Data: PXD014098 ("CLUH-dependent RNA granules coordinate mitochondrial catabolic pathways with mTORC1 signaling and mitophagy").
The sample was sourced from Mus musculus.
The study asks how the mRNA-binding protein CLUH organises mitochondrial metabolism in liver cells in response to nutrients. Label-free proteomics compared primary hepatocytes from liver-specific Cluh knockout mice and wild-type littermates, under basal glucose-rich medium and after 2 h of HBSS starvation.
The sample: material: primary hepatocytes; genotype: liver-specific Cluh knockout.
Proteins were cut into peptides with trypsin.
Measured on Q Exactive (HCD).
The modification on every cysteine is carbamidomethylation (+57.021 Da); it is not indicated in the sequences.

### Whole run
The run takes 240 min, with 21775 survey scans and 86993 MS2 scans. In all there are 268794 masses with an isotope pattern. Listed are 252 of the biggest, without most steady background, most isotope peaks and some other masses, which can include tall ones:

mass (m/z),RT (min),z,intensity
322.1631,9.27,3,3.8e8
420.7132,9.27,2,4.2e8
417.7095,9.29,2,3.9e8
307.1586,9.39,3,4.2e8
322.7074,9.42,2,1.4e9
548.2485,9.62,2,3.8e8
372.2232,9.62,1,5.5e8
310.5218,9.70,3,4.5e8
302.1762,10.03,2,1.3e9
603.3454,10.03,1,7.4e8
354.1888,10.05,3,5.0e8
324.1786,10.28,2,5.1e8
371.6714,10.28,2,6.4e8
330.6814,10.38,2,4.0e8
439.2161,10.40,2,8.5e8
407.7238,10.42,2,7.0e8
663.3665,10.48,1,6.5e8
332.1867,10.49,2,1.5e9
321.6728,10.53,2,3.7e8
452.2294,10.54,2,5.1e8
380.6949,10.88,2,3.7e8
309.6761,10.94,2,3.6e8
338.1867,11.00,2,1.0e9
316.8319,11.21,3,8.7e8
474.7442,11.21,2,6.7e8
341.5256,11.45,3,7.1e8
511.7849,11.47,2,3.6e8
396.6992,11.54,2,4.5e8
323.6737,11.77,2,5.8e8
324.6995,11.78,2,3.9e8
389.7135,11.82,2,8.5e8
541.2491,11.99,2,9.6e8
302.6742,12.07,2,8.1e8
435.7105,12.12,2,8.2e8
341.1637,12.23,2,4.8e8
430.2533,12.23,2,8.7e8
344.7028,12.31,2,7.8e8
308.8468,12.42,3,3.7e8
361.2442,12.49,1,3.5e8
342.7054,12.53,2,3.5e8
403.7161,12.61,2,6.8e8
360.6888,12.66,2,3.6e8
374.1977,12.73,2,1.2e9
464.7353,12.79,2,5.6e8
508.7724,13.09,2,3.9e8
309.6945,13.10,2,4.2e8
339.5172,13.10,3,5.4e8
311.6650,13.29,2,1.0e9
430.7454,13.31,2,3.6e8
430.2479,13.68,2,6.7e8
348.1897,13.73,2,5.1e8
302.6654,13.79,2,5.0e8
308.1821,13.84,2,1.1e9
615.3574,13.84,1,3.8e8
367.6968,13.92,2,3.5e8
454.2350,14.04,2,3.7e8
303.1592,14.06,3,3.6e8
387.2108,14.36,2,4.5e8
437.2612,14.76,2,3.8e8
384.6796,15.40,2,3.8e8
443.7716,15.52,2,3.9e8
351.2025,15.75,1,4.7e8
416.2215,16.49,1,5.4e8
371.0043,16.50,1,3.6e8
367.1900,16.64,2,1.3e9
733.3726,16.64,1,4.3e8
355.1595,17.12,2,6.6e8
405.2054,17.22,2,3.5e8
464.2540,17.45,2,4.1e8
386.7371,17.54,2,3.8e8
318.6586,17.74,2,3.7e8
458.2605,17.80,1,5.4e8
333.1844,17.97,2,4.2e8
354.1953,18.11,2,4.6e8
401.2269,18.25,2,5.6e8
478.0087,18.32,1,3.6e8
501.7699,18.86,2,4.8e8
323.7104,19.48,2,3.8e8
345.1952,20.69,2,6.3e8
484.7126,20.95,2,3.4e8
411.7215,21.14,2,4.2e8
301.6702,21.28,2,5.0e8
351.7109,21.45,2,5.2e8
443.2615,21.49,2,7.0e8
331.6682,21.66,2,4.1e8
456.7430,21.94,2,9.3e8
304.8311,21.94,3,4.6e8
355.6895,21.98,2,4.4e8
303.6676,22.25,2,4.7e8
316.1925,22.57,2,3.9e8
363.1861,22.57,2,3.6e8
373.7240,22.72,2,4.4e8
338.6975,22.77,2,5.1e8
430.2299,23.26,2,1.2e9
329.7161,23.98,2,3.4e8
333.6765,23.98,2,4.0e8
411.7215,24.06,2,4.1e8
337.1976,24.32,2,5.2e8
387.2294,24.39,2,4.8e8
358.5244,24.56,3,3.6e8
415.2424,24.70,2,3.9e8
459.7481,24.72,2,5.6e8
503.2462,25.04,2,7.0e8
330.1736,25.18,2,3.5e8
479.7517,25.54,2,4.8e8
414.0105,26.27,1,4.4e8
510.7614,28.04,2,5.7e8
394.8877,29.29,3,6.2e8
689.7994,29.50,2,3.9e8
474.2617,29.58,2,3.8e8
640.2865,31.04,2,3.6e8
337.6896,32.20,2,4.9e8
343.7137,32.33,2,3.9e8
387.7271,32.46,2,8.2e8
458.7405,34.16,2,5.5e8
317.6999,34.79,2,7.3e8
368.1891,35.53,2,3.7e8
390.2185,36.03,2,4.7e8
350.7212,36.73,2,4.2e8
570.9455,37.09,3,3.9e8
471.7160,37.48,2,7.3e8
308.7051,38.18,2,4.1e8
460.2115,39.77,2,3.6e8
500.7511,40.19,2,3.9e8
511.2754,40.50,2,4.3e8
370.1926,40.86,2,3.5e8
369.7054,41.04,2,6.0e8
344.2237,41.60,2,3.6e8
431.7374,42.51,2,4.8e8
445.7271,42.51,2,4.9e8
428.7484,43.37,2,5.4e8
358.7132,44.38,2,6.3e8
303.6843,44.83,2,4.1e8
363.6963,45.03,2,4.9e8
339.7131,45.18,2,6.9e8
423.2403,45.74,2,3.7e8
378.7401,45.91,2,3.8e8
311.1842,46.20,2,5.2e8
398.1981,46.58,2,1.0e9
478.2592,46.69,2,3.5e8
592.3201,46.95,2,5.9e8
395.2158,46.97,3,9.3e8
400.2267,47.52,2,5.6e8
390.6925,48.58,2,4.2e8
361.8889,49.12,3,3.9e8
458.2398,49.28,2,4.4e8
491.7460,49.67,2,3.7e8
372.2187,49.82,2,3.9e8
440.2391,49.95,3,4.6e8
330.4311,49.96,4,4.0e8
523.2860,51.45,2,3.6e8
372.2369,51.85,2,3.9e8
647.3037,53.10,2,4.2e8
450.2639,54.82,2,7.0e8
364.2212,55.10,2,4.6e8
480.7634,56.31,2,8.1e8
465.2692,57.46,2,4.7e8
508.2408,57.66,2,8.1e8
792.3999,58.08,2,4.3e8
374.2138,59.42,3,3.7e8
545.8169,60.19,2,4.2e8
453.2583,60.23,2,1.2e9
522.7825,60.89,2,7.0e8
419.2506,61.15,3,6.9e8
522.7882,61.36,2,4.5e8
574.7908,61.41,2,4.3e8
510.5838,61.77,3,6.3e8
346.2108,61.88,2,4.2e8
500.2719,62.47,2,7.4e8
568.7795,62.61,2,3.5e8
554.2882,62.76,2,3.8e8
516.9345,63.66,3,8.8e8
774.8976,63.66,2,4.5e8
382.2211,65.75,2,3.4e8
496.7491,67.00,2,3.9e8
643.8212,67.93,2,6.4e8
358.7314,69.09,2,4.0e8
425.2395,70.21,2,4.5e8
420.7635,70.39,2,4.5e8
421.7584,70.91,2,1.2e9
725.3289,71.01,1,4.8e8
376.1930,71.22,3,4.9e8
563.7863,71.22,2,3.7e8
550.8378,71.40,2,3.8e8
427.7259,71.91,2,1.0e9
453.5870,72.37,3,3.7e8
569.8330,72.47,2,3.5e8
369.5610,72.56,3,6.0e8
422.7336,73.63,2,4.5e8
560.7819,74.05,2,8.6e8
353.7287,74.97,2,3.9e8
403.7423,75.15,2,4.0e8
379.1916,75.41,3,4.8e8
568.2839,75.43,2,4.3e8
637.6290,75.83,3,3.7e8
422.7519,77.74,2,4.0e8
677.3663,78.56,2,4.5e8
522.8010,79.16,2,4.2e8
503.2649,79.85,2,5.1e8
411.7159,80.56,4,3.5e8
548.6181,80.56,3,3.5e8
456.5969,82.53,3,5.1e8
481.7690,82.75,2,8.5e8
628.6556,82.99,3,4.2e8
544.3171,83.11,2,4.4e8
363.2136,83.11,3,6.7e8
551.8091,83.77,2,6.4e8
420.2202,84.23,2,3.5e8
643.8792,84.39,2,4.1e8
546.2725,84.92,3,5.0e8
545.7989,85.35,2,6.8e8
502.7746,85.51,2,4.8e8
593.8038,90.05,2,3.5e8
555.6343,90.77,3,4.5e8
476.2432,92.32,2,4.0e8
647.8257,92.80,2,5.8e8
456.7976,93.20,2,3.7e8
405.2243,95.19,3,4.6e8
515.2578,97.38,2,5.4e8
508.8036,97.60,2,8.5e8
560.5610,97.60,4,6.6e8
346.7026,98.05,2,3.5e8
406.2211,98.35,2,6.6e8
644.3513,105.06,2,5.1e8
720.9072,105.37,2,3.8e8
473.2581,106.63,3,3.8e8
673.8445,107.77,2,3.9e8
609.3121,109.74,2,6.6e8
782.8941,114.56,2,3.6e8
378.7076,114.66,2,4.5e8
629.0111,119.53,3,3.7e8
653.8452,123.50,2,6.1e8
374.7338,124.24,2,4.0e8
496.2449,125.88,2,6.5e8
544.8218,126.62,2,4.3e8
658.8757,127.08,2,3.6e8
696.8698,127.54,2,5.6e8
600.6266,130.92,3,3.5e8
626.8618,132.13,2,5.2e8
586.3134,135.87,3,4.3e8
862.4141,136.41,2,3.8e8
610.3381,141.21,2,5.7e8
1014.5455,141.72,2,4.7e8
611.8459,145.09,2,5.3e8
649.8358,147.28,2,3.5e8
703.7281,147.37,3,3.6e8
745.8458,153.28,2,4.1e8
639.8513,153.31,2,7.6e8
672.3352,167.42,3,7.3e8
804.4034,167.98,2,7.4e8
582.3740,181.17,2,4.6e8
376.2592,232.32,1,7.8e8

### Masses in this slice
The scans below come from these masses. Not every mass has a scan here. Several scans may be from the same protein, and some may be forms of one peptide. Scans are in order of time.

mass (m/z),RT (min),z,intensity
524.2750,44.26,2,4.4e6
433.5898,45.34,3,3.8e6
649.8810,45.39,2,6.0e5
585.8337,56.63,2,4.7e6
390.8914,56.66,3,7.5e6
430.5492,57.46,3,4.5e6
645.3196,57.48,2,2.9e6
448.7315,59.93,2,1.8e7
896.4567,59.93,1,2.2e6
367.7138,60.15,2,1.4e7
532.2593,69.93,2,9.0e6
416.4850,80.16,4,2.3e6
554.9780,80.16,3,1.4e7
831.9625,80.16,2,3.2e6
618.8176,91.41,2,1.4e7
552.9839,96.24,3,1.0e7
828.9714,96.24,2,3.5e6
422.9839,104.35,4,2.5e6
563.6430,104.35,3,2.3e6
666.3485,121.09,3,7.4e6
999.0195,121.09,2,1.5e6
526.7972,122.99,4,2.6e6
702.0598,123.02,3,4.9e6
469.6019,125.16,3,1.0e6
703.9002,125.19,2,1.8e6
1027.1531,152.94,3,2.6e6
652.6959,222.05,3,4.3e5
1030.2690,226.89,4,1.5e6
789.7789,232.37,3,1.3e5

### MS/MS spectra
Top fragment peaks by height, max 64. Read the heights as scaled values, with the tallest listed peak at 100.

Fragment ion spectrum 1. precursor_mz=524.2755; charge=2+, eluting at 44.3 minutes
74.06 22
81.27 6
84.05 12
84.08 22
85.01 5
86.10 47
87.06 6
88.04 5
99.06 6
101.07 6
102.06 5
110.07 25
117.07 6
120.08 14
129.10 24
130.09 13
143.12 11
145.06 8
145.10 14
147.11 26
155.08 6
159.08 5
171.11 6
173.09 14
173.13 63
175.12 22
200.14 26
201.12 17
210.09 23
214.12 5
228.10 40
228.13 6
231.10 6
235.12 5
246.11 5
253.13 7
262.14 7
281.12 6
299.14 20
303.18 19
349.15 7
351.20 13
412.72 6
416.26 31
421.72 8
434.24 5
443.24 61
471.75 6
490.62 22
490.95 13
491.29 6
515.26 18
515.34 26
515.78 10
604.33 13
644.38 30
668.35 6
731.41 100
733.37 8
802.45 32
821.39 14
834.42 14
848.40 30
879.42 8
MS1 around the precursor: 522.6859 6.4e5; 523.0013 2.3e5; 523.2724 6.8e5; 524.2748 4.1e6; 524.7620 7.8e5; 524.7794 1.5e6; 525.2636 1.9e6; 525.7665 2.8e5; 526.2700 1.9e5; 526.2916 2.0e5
Best match: no peptide assigned

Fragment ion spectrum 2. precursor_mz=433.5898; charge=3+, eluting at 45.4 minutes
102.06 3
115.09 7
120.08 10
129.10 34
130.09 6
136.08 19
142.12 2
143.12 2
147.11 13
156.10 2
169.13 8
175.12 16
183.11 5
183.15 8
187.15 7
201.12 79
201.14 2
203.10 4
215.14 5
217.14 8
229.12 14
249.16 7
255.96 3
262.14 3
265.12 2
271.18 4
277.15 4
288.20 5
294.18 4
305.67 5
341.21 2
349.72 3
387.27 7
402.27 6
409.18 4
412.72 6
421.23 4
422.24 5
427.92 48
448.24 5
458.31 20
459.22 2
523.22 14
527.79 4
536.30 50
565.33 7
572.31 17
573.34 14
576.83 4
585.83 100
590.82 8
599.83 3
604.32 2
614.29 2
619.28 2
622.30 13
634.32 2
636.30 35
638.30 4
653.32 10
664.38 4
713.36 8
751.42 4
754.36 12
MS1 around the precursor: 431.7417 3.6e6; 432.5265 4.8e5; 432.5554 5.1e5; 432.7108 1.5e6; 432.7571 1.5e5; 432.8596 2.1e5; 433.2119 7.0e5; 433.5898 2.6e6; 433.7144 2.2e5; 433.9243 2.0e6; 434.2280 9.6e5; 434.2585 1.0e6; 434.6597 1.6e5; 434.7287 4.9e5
Best match: KVNREVDAVLR (99%)
Marked peaks: 585.83 -> y10++, 201.12 -> EV-CO internal, 536.30 -> y9++, 427.92 -> precursor-NH3+++, 458.31 -> y4, 175.12 -> y1, 573.34 -> y5, 229.12 -> EV internal, 387.27 -> y3, 412.72 -> b7-NH3++, 288.20 -> y2, 448.24 -> b8-NH3++, 305.67 -> b5-NH3++, 527.79 -> y9-NH3++, 421.23 -> b7++, 271.18 -> y2-NH3, 576.83 -> y10-H2O++, 102.06 -> Imm-E

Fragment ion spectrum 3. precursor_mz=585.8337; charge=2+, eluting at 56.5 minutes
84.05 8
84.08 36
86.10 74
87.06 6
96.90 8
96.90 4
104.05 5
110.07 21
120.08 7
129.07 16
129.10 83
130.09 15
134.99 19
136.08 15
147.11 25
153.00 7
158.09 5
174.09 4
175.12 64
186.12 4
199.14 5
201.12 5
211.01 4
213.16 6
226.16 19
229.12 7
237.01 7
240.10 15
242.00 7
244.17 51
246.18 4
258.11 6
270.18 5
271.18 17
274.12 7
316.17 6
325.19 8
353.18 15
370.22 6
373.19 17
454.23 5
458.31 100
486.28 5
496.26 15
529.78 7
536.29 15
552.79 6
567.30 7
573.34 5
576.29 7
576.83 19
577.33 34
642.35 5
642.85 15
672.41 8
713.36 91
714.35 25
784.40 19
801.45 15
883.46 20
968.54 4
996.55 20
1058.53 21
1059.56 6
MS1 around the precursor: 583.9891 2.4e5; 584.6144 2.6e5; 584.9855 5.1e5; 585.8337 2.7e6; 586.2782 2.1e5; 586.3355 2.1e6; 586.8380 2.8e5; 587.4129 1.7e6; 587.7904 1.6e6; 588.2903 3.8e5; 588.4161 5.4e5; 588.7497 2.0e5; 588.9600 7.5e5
Compared with scan 2, this peptide measures about 128.09 Da lighter. Shared peaks include scan 2's y1, y4, y5 and y9++.
Best match: VNREVDAVLR (99%)
Marked peaks: 458.31 -> y4, 713.36 -> b6, 86.10 -> Imm-L/I, 175.12 -> y1, 577.33 -> precursor-NH3++, 883.46 -> b8, 996.55 -> b9, 784.40 -> b7, 576.83 -> precursor-H2O++, 271.18 -> y2-NH3, 801.45 -> y7, 536.29 -> y9++, 84.05 -> Imm-E-H2O, 672.41 -> y6, 229.12 -> EV internal, 370.22 -> b3, 213.16 -> VL internal, 87.06 -> Imm-N, 201.12 -> EV-CO internal, 573.34 -> y5, 158.09 -> y1-NH3, 186.12 -> a2

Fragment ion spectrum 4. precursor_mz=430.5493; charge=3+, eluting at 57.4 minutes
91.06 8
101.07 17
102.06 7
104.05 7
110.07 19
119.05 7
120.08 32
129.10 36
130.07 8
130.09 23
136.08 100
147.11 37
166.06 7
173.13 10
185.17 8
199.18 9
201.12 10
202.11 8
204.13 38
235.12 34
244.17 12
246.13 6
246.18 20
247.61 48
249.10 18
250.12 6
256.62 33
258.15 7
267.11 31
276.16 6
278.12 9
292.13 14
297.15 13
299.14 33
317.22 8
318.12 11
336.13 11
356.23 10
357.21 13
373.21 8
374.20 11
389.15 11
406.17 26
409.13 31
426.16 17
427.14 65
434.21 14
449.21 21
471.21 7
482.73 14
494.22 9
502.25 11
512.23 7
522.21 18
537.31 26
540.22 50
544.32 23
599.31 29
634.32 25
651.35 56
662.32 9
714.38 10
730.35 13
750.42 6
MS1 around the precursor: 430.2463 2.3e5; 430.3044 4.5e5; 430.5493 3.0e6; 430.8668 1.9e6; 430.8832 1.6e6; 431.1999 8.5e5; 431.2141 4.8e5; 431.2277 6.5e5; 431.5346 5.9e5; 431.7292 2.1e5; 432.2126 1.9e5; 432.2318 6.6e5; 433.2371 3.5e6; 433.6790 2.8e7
Best match: EHCIVNYQVK (99%)
Marked peaks: 136.08 -> Imm-Y, 427.14 -> b3, 651.35 -> y5, 540.22 -> b4, 147.11 -> y1, 129.10 -> y1-H2O, 267.11 -> b2, 409.13 -> b3-H2O, 406.17 -> NYQ internal, 537.31 -> y4, 634.32 -> y5-NH3, 130.09 -> y1-NH3, 246.18 -> y2, 110.07 -> Imm-H, 522.21 -> b4-H2O, 249.10 -> b2-H2O, 101.07 -> Imm-Q, 292.13 -> YQ internal, 357.21 -> y3-NH3, 356.23 -> y3-H2O, 278.12 -> NY internal, 102.06 -> a1, 512.23 -> a4, 750.42 -> y6, 250.12 -> NY-CO internal

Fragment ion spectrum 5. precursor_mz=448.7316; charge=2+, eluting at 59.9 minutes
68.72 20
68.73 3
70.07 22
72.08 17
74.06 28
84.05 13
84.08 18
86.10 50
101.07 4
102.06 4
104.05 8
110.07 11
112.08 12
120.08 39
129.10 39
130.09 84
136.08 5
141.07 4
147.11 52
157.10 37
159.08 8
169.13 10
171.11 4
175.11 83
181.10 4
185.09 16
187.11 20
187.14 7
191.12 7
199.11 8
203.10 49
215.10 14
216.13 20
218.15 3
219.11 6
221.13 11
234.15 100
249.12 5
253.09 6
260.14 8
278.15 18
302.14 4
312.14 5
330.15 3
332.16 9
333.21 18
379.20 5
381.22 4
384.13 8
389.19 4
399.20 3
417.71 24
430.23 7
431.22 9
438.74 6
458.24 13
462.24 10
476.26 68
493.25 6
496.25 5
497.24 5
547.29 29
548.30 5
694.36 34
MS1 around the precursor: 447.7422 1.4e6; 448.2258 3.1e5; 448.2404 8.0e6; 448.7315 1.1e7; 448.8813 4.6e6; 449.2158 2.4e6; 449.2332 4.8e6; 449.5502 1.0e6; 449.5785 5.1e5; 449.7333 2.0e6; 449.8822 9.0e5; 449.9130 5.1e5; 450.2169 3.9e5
Best match: TTFAPTMK (99%)
Marked peaks: 130.09 -> y1-NH3, 175.11 -> a2, 476.26 -> y4, 147.11 -> y1, 203.10 -> b2, 120.08 -> Imm-F, 129.10 -> y1-H2O, 694.36 -> y6, 547.29 -> y5, 74.06 -> a1, 70.07 -> Imm-P, 84.08 -> Imm-K-NH3, 278.15 -> y2, 185.09 -> b2-H2O, 458.24 -> y4-H2O, 221.13 -> TF-CO internal, 332.16 -> b3-H2O, 199.11 -> PT internal, 104.05 -> Imm-M, 191.12 -> FA-CO internal, 219.11 -> FA internal, 312.14 -> PTM-H2O internal, 379.20 -> y3, 249.12 -> TF internal, 181.10 -> PT-H2O internal, 171.11 -> PT-CO internal, 330.15 -> PTM internal

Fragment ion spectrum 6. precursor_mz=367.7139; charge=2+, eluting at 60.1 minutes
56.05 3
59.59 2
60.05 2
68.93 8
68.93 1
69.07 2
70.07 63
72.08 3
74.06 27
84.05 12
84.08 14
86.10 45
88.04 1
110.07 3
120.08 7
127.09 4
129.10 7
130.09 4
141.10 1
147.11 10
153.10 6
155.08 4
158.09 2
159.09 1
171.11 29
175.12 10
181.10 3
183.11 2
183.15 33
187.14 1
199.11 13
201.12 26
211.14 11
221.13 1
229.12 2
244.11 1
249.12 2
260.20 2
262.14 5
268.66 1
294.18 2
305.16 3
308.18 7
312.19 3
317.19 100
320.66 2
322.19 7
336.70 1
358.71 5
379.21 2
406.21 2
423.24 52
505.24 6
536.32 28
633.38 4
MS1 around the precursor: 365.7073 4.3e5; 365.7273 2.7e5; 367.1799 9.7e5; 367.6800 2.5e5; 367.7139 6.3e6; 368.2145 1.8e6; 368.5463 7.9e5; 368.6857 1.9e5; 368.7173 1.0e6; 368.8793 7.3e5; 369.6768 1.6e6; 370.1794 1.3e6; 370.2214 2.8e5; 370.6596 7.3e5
Best match: unassigned

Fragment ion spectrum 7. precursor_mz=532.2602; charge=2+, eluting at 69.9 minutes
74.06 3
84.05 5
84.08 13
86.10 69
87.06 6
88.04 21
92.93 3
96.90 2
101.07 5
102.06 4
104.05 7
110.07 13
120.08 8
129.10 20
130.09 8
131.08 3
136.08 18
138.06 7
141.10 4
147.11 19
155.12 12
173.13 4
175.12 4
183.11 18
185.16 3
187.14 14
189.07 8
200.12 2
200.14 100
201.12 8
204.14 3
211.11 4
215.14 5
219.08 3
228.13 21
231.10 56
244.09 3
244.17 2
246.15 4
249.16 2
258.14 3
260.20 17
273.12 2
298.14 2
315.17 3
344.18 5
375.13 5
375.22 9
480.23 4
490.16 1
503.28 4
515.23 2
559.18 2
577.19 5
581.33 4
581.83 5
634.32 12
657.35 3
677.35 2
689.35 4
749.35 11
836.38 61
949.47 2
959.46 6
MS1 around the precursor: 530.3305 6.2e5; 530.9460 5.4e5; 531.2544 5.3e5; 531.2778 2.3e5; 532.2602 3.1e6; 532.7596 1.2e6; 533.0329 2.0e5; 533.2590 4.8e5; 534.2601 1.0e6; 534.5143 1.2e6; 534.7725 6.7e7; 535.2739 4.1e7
Best match: NLSDMQDLK (99%)
Marked peaks: 200.14 -> a2, 86.10 -> Imm-L/I, 836.38 -> y7, 228.13 -> b2, 88.04 -> Imm-D, 129.10 -> y1-H2O, 147.11 -> y1, 183.11 -> LS-H2O internal, 260.20 -> y2, 84.08 -> Imm-K-NH3, 634.32 -> y5, 749.35 -> y6, 375.22 -> y3, 201.12 -> LS internal, 130.09 -> y1-NH3, 104.05 -> Imm-M, 87.06 -> a1, 84.05 -> Imm-Q-NH3, 375.13 -> DMQ internal, 101.07 -> Imm-Q, 503.28 -> y4, 173.13 -> LS-CO internal, 211.11 -> b2-NH3, 315.17 -> b3, 244.09 -> QD internal, 298.14 -> b3-NH3, 949.47 -> y8, 490.16 -> DMQD internal

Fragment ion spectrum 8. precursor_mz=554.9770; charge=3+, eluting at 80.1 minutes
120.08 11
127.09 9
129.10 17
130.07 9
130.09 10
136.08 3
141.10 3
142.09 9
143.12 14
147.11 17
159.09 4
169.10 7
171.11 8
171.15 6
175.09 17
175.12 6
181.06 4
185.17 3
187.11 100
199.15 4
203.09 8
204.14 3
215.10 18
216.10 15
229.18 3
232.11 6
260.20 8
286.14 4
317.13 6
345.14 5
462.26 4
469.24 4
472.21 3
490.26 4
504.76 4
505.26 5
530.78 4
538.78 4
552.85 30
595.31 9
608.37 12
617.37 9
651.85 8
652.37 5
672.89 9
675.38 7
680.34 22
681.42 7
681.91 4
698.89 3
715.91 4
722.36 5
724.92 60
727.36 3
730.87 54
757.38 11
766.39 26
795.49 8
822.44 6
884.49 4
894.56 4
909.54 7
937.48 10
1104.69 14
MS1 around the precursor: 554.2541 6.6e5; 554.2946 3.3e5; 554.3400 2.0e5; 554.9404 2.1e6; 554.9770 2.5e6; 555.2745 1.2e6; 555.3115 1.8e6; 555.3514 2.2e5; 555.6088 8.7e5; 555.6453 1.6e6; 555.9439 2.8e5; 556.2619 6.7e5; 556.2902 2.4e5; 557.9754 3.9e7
Best match: DVSQEPLVHREILK (99%)
Marked peaks: 187.11 -> a2, 724.92 -> y12++, 552.85 -> y9++, 215.10 -> b2, 147.11 -> y1, 129.10 -> y1-H2O, 216.10 -> SQ internal, 1104.69 -> y9, 608.37 -> y10-H2O++, 130.09 -> y1-NH3, 617.37 -> y10++, 672.89 -> y11-NH3++, 260.20 -> y2, 795.49 -> y6, 345.14 -> SQE internal, 715.91 -> y12-H2O++, 894.56 -> y7

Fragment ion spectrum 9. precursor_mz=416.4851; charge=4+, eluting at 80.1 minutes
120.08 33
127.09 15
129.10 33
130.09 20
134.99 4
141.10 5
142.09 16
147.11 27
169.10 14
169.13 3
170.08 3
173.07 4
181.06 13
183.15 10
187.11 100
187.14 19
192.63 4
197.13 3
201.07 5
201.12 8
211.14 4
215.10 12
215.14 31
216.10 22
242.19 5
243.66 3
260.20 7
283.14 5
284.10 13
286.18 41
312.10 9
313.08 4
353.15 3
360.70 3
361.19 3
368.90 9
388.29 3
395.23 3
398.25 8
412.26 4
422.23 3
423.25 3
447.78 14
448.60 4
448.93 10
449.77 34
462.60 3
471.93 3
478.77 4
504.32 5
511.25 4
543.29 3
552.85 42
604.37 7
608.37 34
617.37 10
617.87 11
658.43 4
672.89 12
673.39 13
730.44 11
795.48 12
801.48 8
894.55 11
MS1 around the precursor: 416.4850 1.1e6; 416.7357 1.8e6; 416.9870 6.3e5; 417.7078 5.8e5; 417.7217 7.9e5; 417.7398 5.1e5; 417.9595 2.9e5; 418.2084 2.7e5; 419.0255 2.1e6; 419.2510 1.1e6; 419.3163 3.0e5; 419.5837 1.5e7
The same neutral mass as scan 8, at another charge and at about the same time. Shared peaks include scan 8's b2, y1, y2, y6, y7, y9++ and y10++.
Best match: DVSQEPLVHREILK (99%)
Marked peaks: 187.11 -> a2, 552.85 -> y9++, 608.37 -> y10-H2O++, 129.10 -> y1-H2O, 147.11 -> y1, 216.10 -> SQ internal, 130.09 -> y1-NH3, 187.14 -> y3++, 447.78 -> y7++, 673.39 -> y11-NH3++ M+1, 795.48 -> y6, 672.89 -> y11-NH3++, 215.10 -> b2, 617.87 -> y10++ M+1, 894.55 -> y7, 617.37 -> y10++, 183.15 -> PL-CO internal, 368.90 -> y9+++, 398.25 -> y6++, 260.20 -> y2, 242.19 -> y2-H2O, 504.32 -> y8++, 211.14 -> PL internal, 658.43 -> y5

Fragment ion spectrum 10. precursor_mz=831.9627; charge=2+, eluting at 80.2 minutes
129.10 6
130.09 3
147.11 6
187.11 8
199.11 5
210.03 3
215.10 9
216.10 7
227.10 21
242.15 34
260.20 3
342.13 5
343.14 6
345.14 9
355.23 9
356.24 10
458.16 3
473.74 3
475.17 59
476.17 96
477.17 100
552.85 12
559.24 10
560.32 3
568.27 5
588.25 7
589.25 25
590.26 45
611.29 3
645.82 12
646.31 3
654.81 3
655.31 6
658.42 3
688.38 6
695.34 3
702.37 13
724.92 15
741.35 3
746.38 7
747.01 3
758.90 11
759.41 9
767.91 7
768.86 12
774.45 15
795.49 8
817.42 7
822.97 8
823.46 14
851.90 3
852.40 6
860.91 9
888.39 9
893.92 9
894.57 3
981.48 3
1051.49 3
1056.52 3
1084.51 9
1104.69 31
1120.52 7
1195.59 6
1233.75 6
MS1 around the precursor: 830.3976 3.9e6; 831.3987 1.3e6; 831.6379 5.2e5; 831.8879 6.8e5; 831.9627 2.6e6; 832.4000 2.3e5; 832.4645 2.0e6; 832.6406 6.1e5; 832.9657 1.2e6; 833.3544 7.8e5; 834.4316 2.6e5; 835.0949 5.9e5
Same neutral mass as scan 9, in a different charge state and at about the same time. Recurring here: scan 9's b2, y1, y2, y5, y6 and y9++.
Best match: DVSQEPLVHREILK (99%)
Marked peaks: 1104.69 -> y9, 724.92 -> y12++, 774.45 -> y13++, 823.46 -> precursor-NH3++, 702.37 -> b12++, 552.85 -> y9++, 645.82 -> b11++, 758.90 -> b13++, 559.24 -> b5, 345.14 -> SQE internal, 215.10 -> b2, 795.49 -> y6, 822.97 -> precursor-H2O++, 187.11 -> a2, 129.10 -> y1-H2O, 1233.75 -> y10, 147.11 -> y1, 658.42 -> y5, 130.09 -> y1-NH3, 260.20 -> y2

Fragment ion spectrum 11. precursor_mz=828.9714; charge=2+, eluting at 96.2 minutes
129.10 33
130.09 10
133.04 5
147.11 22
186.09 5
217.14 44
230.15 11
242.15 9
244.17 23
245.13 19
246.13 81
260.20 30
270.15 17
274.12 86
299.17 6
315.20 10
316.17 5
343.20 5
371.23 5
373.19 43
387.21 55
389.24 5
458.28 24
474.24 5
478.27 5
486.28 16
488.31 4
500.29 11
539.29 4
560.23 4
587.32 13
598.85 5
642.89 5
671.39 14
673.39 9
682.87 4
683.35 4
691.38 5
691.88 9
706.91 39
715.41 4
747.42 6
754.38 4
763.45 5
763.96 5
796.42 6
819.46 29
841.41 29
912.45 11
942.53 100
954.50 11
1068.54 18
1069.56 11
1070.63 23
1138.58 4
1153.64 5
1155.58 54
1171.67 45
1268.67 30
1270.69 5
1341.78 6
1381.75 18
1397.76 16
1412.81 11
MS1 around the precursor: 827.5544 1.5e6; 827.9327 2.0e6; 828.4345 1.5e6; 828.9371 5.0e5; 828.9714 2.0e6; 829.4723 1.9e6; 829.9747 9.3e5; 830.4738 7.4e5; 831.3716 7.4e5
Best match: MIAGITKPTAGQVELK (99%)
Marked peaks: 942.53 -> y9, 1171.67 -> y11, 217.14 -> a2, 373.19 -> b4, 706.91 -> y14++, 129.10 -> y1-H2O, 260.20 -> y2, 458.28 -> a5, 1070.63 -> y10, 147.11 -> y1, 245.13 -> b2, 270.15 -> PTA internal, 1397.76 -> b14, 486.28 -> b5, 671.39 -> y13++, 587.32 -> b6, 230.15 -> TK internal, 1412.81 -> y14, 130.09 -> y1-NH3, 242.15 -> IAG internal, 673.39 -> y6, 1341.78 -> y13, 316.17 -> b3, 186.09 -> GQ internal, 371.23 -> y3-H2O, 642.89 -> y12++, 343.20 -> AGIT internal, 389.24 -> y3, 763.45 -> y15++, 488.31 -> y4, 715.41 -> b7

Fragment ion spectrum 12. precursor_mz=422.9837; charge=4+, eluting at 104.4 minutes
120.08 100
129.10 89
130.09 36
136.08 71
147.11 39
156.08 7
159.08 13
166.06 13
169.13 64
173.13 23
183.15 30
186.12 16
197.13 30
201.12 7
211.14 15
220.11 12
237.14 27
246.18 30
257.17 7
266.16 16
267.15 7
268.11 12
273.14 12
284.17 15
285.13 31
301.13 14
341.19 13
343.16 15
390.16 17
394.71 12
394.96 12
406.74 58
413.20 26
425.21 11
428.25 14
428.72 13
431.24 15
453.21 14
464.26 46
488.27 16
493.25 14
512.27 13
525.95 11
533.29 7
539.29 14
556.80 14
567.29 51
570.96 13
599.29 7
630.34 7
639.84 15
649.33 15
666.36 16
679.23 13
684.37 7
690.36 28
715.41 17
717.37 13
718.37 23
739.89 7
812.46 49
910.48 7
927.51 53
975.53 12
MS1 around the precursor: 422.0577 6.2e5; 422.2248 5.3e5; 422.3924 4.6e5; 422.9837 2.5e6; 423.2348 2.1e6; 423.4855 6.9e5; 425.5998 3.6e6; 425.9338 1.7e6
Best match: LPVTDVHPLSQAFHK (99%)
Marked peaks: 120.08 -> Imm-F, 129.10 -> y1-H2O, 927.51 -> y8, 464.26 -> y8++, 147.11 -> y1, 130.09 -> y1-NH3, 183.15 -> a2, 690.36 -> y12++, 413.20 -> PVTD internal, 266.16 -> y2-H2O, 211.14 -> b2, 284.17 -> y2, 639.84 -> y11++, 431.24 -> y3, 649.33 -> PVTDVH internal, 453.21 -> TDVH internal, 717.37 -> y6, 512.27 -> PVTDV internal, 394.71 -> y14++++, 394.96 -> y14++++ M+1, 525.95 -> y14+++, 739.89 -> y13++, 267.15 -> y2-NH3, 630.34 -> y5, 910.48 -> y8-NH3

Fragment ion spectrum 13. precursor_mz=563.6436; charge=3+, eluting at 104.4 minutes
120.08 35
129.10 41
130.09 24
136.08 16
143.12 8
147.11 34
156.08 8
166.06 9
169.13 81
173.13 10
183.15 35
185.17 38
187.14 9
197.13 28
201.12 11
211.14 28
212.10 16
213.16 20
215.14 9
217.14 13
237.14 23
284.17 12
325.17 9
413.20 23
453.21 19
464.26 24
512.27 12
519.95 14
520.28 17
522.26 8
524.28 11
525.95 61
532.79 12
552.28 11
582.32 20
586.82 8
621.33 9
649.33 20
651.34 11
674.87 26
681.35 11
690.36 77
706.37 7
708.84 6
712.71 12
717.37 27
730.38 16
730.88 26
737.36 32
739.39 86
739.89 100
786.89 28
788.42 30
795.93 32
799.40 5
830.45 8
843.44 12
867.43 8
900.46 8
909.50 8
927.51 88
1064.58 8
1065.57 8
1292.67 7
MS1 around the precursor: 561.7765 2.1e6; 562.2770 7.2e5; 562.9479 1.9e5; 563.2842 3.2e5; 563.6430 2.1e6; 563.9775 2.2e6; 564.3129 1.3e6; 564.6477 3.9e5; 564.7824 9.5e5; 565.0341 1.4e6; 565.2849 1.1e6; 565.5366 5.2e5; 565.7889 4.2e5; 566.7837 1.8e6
The same neutral mass as scan 12, at another charge and at about the same time. The peaks in common include that scan's y1, y2, y6, y8, y8++, y12++, y13++ and y14+++.
Best match: LPVTDVHPLSQAFHK (99%)
Marked peaks: 739.89 -> y13++, 927.51 -> y8, 169.13 -> PV-CO internal, 690.36 -> y12++, 525.95 -> y14+++, 129.10 -> y1-H2O, 120.08 -> Imm-F, 183.15 -> a2, 147.11 -> y1, 788.42 -> y14++, 211.14 -> b2, 197.13 -> PV internal, 717.37 -> y6, 730.88 -> y13-H2O++, 130.09 -> y1-NH3, 464.26 -> y8++, 237.14 -> VH internal, 413.20 -> PVTD internal, 649.33 -> PVTDVH internal, 582.32 -> y10++, 453.21 -> TDVH internal, 532.79 -> y9++, 512.27 -> PVTDV internal, 284.17 -> y2, 201.12 -> VT internal, 681.35 -> y12-H2O++, 173.13 -> VT-CO internal, 621.33 -> b12-NH3++, 909.50 -> y8-H2O, 830.45 -> y7

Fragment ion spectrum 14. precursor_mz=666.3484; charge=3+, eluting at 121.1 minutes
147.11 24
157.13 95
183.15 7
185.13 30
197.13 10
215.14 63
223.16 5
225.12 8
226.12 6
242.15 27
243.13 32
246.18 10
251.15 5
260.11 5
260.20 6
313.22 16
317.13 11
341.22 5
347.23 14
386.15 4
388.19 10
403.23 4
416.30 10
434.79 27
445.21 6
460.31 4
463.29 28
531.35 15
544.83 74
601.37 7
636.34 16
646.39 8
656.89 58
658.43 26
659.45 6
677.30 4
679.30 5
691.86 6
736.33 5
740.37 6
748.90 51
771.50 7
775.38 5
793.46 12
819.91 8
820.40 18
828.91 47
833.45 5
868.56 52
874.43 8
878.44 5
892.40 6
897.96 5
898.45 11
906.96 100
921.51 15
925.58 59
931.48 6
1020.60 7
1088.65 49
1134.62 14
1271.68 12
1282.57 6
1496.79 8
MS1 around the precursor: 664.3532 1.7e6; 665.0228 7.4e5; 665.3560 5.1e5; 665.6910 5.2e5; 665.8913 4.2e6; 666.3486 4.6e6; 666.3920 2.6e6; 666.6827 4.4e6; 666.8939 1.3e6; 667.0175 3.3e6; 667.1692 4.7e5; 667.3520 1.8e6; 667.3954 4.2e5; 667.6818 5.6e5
Best match: AIGVCPQHNVQFDALTVK (99%)
Marked peaks: 906.96 -> y16++, 157.13 -> a2, 215.14 -> LT internal, 748.90 -> y13++, 828.91 -> y14++, 185.13 -> b2, 242.15 -> b3, 147.11 -> y1, 820.40 -> y14-NH3++, 313.22 -> a4, 636.34 -> y11++, 921.51 -> y8, 531.35 -> y5, 347.23 -> y3, 1134.62 -> y10, 1271.68 -> y11, 317.13 -> GVC internal, 898.45 -> y16-NH3++, 246.18 -> y2, 197.13 -> LT-H2O internal, 819.91 -> y14-H2O++, 1496.79 -> y13, 226.12 -> PQ internal, 691.86 -> y12-NH3++, 878.44 -> y15++, 897.96 -> y16-H2O++, 341.22 -> b4, 260.11 -> VC internal, 460.31 -> y4, 386.15 -> CPQ internal
Apparently also in the isolation window: EIYGPILERIK (2+), giving 243.13 -> b2, 260.20 -> y2, 416.30 -> y3, 658.43 -> y5, 868.56 -> y7, 925.58 -> y8, 1088.65 -> y9

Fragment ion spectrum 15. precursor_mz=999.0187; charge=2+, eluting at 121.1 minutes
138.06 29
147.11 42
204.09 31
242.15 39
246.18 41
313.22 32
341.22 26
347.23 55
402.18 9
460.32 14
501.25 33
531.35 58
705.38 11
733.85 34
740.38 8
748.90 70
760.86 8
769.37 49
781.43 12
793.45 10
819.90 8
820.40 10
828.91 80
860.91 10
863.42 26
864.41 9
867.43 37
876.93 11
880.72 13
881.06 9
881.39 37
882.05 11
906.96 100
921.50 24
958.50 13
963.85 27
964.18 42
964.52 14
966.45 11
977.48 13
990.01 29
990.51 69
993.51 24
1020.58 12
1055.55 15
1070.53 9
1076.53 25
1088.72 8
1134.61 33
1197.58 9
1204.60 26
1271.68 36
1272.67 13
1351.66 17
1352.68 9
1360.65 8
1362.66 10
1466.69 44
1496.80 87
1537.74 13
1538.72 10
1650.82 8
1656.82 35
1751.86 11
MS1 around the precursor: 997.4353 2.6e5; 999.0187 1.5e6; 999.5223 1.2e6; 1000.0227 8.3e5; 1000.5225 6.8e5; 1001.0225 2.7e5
The same neutral mass as scan 14, at another charge and at about the same time. The peaks in common include that scan's y5, y8, y10, y11, y13, y13++, y14++ and y16++.
Best match: AIGVCPQHNVQFDALTVK (99%)
Marked peaks: 906.96 -> y16++, 1496.80 -> y13, 828.91 -> y14++, 748.90 -> y13++, 990.51 -> precursor-NH3++, 531.35 -> y5, 347.23 -> y3, 769.37 -> b14++, 1466.69 -> b13, 147.11 -> y1, 246.18 -> y2, 242.15 -> b3, 867.43 -> b16-H2O++, 1271.68 -> y11, 1656.82 -> y14, 733.85 -> b13++, 1134.61 -> y10, 501.25 -> b5, 313.22 -> a4, 990.01 -> precursor-H2O++, 863.42 -> b8, 1204.60 -> b11, 341.22 -> b4, 1076.53 -> b10, 921.50 -> y8, 1351.66 -> b12, 460.32 -> y4, 1537.74 -> b14, 977.48 -> b9, 1020.58 -> y9, 1751.86 -> b16, 820.40 -> y14-NH3++, 793.45 -> y7, 1650.82 -> b15, 819.90 -> y14-H2O++, 740.38 -> y13-NH3++, 760.86 -> b14-NH3++

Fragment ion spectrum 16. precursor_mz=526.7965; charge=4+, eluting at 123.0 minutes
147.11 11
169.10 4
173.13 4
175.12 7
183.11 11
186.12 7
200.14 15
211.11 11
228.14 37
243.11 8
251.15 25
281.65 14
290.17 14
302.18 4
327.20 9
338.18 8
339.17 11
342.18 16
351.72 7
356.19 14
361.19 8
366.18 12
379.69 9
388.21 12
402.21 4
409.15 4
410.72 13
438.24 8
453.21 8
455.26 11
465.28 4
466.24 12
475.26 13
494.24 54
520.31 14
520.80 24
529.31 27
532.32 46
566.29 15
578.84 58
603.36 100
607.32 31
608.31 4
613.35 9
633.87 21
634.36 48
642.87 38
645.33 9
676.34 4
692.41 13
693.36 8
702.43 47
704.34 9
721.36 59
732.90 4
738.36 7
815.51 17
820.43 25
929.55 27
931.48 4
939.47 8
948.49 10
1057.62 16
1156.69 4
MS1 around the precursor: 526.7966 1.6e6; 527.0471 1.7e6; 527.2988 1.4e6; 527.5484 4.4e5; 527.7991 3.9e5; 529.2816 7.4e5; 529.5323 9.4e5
Best match: LHDQLNVQVQNLVAGATRK (99%)
Marked peaks: 603.36 -> y6, 721.36 -> b6, 578.84 -> y11++, 494.24 -> b4, 634.36 -> y12-NH3++, 702.43 -> y7, 532.32 -> y5, 642.87 -> y12++, 228.14 -> LN internal, 607.32 -> b5, 529.31 -> y10++, 929.55 -> y9, 251.15 -> b2, 820.43 -> b7, 520.80 -> y10-NH3++, 633.87 -> y12-H2O++, 815.51 -> y8, 342.18 -> NVQ internal, 1057.62 -> y10, 200.14 -> LN-CO internal, 520.31 -> y10-H2O++, 356.19 -> QLN internal, 692.41 -> y13++, 410.72 -> b7++, 466.24 -> b8-NH3++, 366.18 -> b3, 147.11 -> y1, 455.26 -> QLNV internal, 948.49 -> b8, 704.34 -> b6-NH3, 327.20 -> LNV internal, 645.33 -> b11++, 361.19 -> b6++, 693.36 -> b12-NH3++, 243.11 -> QN internal, 338.18 -> a3, 351.72 -> y7++, 402.21 -> b7-NH3++, 465.28 -> y9++, 1156.69 -> y11, 302.18 -> y6++

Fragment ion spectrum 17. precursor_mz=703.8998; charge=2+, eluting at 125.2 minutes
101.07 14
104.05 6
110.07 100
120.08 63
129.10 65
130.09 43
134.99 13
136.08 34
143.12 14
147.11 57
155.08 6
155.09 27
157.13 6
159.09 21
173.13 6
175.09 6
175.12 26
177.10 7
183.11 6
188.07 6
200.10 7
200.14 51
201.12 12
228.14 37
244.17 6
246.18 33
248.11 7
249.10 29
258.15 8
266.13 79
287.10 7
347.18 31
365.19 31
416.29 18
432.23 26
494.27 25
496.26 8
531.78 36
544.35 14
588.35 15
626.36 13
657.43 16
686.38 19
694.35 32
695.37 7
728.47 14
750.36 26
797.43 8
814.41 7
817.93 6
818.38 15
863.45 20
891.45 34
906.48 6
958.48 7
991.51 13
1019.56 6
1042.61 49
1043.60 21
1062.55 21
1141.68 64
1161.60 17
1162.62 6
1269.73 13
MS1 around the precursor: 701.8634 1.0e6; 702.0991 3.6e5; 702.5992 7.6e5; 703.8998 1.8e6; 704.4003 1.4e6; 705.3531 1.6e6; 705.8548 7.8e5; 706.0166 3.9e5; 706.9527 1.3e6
Best match: HQVWQAIQAVVK (99%)
Marked peaks: 110.07 -> Imm-H, 266.13 -> b2, 129.10 -> y1-H2O, 1141.68 -> y10, 147.11 -> y1, 200.14 -> QV-CO internal, 1042.61 -> y9, 130.09 -> y1-NH3, 228.14 -> QV internal, 531.78 -> b9++, 246.18 -> y2, 347.18 -> b3-H2O, 365.19 -> b3, 249.10 -> b2-NH3, 432.23 -> b7++, 750.36 -> b6, 1062.55 -> b9, 159.09 -> Imm-W, 863.45 -> b7, 416.29 -> y4, 1161.60 -> b10, 657.43 -> y6, 101.07 -> Imm-Q, 544.35 -> y5, 728.47 -> y7, 991.51 -> b8, 1269.73 -> y11, 496.26 -> b8++, 248.11 -> b2-H2O, 695.37 -> precursor-NH3++, 200.10 -> QA internal

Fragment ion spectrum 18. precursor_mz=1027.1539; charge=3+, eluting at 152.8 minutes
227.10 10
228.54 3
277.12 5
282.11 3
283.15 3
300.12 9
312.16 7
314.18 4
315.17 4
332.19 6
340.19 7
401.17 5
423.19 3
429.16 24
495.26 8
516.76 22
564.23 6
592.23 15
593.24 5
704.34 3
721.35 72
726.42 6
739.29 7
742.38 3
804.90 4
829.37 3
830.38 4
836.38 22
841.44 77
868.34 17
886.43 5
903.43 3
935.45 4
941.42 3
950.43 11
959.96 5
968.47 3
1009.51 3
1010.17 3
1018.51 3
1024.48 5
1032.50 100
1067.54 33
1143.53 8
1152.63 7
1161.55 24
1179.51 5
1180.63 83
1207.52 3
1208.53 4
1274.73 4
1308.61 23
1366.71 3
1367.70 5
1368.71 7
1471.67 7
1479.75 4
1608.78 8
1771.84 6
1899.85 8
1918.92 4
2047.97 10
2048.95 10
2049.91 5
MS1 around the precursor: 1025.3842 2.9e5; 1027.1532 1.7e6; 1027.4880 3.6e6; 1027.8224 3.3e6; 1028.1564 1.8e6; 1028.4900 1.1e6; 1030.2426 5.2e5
Best match: VIERDLDPELPSDEYFEPVDPEYQGK (99%)
Marked peaks: 1032.50 -> y9, 1180.63 -> b10, 841.44 -> b7, 721.35 -> y6, 1067.54 -> b9, 429.16 -> PSDE internal, 1161.55 -> y10, 1308.61 -> y11, 516.76 -> y9++, 836.38 -> y7, 592.23 -> PSDEY internal, 950.43 -> y16++, 227.10 -> PE internal, 2047.97 -> b17, 300.12 -> PSD internal, 1608.78 -> b14, 1143.53 -> y10-H2O, 495.26 -> y4, 1899.85 -> y16, 312.16 -> PVD internal, 1471.67 -> y12, 340.19 -> PEL internal, 1152.63 -> a10, 1771.84 -> b15, 332.19 -> y3, 726.42 -> b6, 959.96 -> b16++, 1024.48 -> b17++, 886.43 -> b15++, 277.12 -> FE internal, 315.17 -> y3-NH3, 1479.75 -> b13, 1918.92 -> b16, 314.18 -> y3-H2O, 804.90 -> b14++, 935.45 -> y8, 282.11 -> PSD-H2O internal, 941.42 -> y16-H2O++

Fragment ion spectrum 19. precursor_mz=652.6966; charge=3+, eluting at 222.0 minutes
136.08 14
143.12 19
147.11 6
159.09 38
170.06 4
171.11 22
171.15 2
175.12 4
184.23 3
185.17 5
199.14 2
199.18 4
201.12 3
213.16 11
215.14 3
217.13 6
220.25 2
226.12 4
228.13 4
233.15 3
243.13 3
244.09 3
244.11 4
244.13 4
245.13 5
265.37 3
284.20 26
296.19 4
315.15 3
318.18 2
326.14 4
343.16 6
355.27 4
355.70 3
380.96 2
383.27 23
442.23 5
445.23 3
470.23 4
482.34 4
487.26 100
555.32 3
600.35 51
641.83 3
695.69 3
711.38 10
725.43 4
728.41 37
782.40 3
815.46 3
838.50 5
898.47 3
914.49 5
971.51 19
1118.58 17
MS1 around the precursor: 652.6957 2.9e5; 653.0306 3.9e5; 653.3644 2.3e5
Best match: AVIVVQDIFGWQLPNTR (99%)
Marked peaks: 487.26 -> y4, 600.35 -> y5, 159.09 -> Imm-W, 728.41 -> y6, 284.20 -> b3, 383.27 -> b4, 171.11 -> b2, 971.51 -> y8, 143.12 -> a2, 1118.58 -> y9, 213.16 -> VI internal, 711.38 -> y6-NH3, 343.16 -> VQD internal, 442.23 -> VVQD internal, 838.50 -> b8, 185.17 -> VI-CO internal, 914.49 -> y7, 244.13 -> y4++, 228.13 -> VQ internal, 470.23 -> y4-NH3, 725.43 -> b7, 175.12 -> y1, 355.27 -> a4, 482.34 -> b5, 315.15 -> WQ internal, 355.70 -> y6-H2O++, 199.14 -> VV internal, 318.18 -> IFG internal, 171.15 -> VV-CO internal

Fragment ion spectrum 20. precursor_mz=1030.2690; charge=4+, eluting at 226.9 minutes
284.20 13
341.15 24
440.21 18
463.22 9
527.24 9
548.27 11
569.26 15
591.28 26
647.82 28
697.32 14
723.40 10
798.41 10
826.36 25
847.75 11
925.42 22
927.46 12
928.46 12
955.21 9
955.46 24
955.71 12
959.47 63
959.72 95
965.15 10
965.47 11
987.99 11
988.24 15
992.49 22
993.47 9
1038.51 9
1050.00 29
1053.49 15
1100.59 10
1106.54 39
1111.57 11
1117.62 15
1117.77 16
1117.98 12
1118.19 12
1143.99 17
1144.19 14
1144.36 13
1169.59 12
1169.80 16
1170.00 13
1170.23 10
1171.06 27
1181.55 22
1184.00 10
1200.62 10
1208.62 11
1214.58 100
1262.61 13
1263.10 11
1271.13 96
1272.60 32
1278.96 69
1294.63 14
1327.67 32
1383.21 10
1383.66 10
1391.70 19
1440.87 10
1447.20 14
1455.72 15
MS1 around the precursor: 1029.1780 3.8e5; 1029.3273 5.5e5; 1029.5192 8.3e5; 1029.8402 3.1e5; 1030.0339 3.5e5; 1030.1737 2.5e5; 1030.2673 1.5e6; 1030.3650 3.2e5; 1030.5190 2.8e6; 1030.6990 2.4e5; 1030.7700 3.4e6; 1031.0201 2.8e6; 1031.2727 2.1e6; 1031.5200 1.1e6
Best match: GILPQDVEQEVQQILSELDMQNIRDDLAEHLSEGQK (90%)
Marked peaks: 1214.58 -> y21++, 1271.13 -> y22++, 959.72 -> y33++++ M+1, 1278.96 -> y33+++, 959.47 -> y33++++, 1106.54 -> y19++, 1327.67 -> y23++, 1050.00 -> y18++, 1171.06 -> y20++, 341.15 -> PQD internal, 992.49 -> y17++, 1391.70 -> y24++, 440.21 -> PQDV internal, 569.26 -> PQDVE internal, 1455.72 -> y25++, 697.32 -> PQDVEQ internal, 1447.20 -> y25-NH3++, 284.20 -> b3, 1262.61 -> y22-NH3++, 928.46 -> y8 M+1, 927.46 -> y8, 548.27 -> y5, 1111.57 -> y10, 1208.62 -> b11, 847.75 -> y22+++, 798.41 -> y7, 723.40 -> b7

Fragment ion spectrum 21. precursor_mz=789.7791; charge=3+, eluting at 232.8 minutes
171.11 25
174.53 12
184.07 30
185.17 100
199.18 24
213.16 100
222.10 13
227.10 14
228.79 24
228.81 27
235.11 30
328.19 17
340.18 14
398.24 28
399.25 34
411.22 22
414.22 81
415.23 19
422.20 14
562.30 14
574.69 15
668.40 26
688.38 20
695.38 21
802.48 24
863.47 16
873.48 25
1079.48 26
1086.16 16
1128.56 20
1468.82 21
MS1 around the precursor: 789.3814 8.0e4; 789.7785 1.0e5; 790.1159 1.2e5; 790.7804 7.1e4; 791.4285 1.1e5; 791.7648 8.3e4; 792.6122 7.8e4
Best match: unidentified

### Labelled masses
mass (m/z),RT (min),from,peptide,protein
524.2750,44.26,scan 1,not assigned,-
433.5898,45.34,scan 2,KVNREVDAVLR,Cmbl
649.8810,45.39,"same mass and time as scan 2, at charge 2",KVNREVDAVLR,Cmbl
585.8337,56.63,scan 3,VNREVDAVLR,Cmbl
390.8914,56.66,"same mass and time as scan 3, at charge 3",VNREVDAVLR,Cmbl
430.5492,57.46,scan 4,EHCIVNYQVK,Cmbl
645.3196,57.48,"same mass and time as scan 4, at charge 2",EHCIVNYQVK,Cmbl
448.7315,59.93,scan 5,TTFAPTMK,Abca6
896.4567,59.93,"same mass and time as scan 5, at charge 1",TTFAPTMK,Abca6
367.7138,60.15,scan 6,not assigned,-
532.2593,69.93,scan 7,NLSDMQDLK,Abca6
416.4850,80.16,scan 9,DVSQEPLVHREILK,Abca6
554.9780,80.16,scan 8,DVSQEPLVHREILK,Abca6
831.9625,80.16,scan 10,DVSQEPLVHREILK,Abca6
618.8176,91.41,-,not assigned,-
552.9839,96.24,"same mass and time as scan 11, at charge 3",MIAGITKPTAGQVELK,Abca6
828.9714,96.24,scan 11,MIAGITKPTAGQVELK,Abca6
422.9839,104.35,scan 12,LPVTDVHPLSQAFHK,Abca6
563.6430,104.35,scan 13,LPVTDVHPLSQAFHK,Abca6
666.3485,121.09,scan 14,AIGVCPQHNVQFDALTVK,Abca6
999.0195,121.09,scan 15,AIGVCPQHNVQFDALTVK,Abca6
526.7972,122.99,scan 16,LHDQLNVQVQNLVAGATRK,Abca6
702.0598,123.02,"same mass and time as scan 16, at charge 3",LHDQLNVQVQNLVAGATRK,Abca6
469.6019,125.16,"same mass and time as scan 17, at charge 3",HQVWQAIQAVVK,Abca6
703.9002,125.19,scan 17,HQVWQAIQAVVK,Abca6
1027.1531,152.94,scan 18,VIERDLDPELPSDEYFEPVDPEYQGK,Abca6
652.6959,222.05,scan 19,AVIVVQDIFGWQLPNTR,Cmbl
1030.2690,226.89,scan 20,GILPQDVEQEVQQILSELDMQNIRDDLAEHLSEGQK,Abca6
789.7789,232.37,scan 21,not assigned,-

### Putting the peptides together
- Scans 2, 3, 4 and 19: 4 peptides of Carboxymethylenebutenolidase homolog (Cmbl, Q8R1G2). These scans cover residues 44-60, 105-115 and 196-205 of its 245 residues.
- Scans 5, 7, 8, 9, 10, 11, 12, 13, 14, 15, 16, 17, 18 and 20: 10 peptides of ATP-binding cassette sub-family A member 6 (Abca6, Q8K441). These scans cover residues 93-100, 450-475, 544-552, 557-574, 585-620, 1332-1347, 1409-1427, 1456-1467, 1523-1536 and 1555-1569 of its 1624 residues.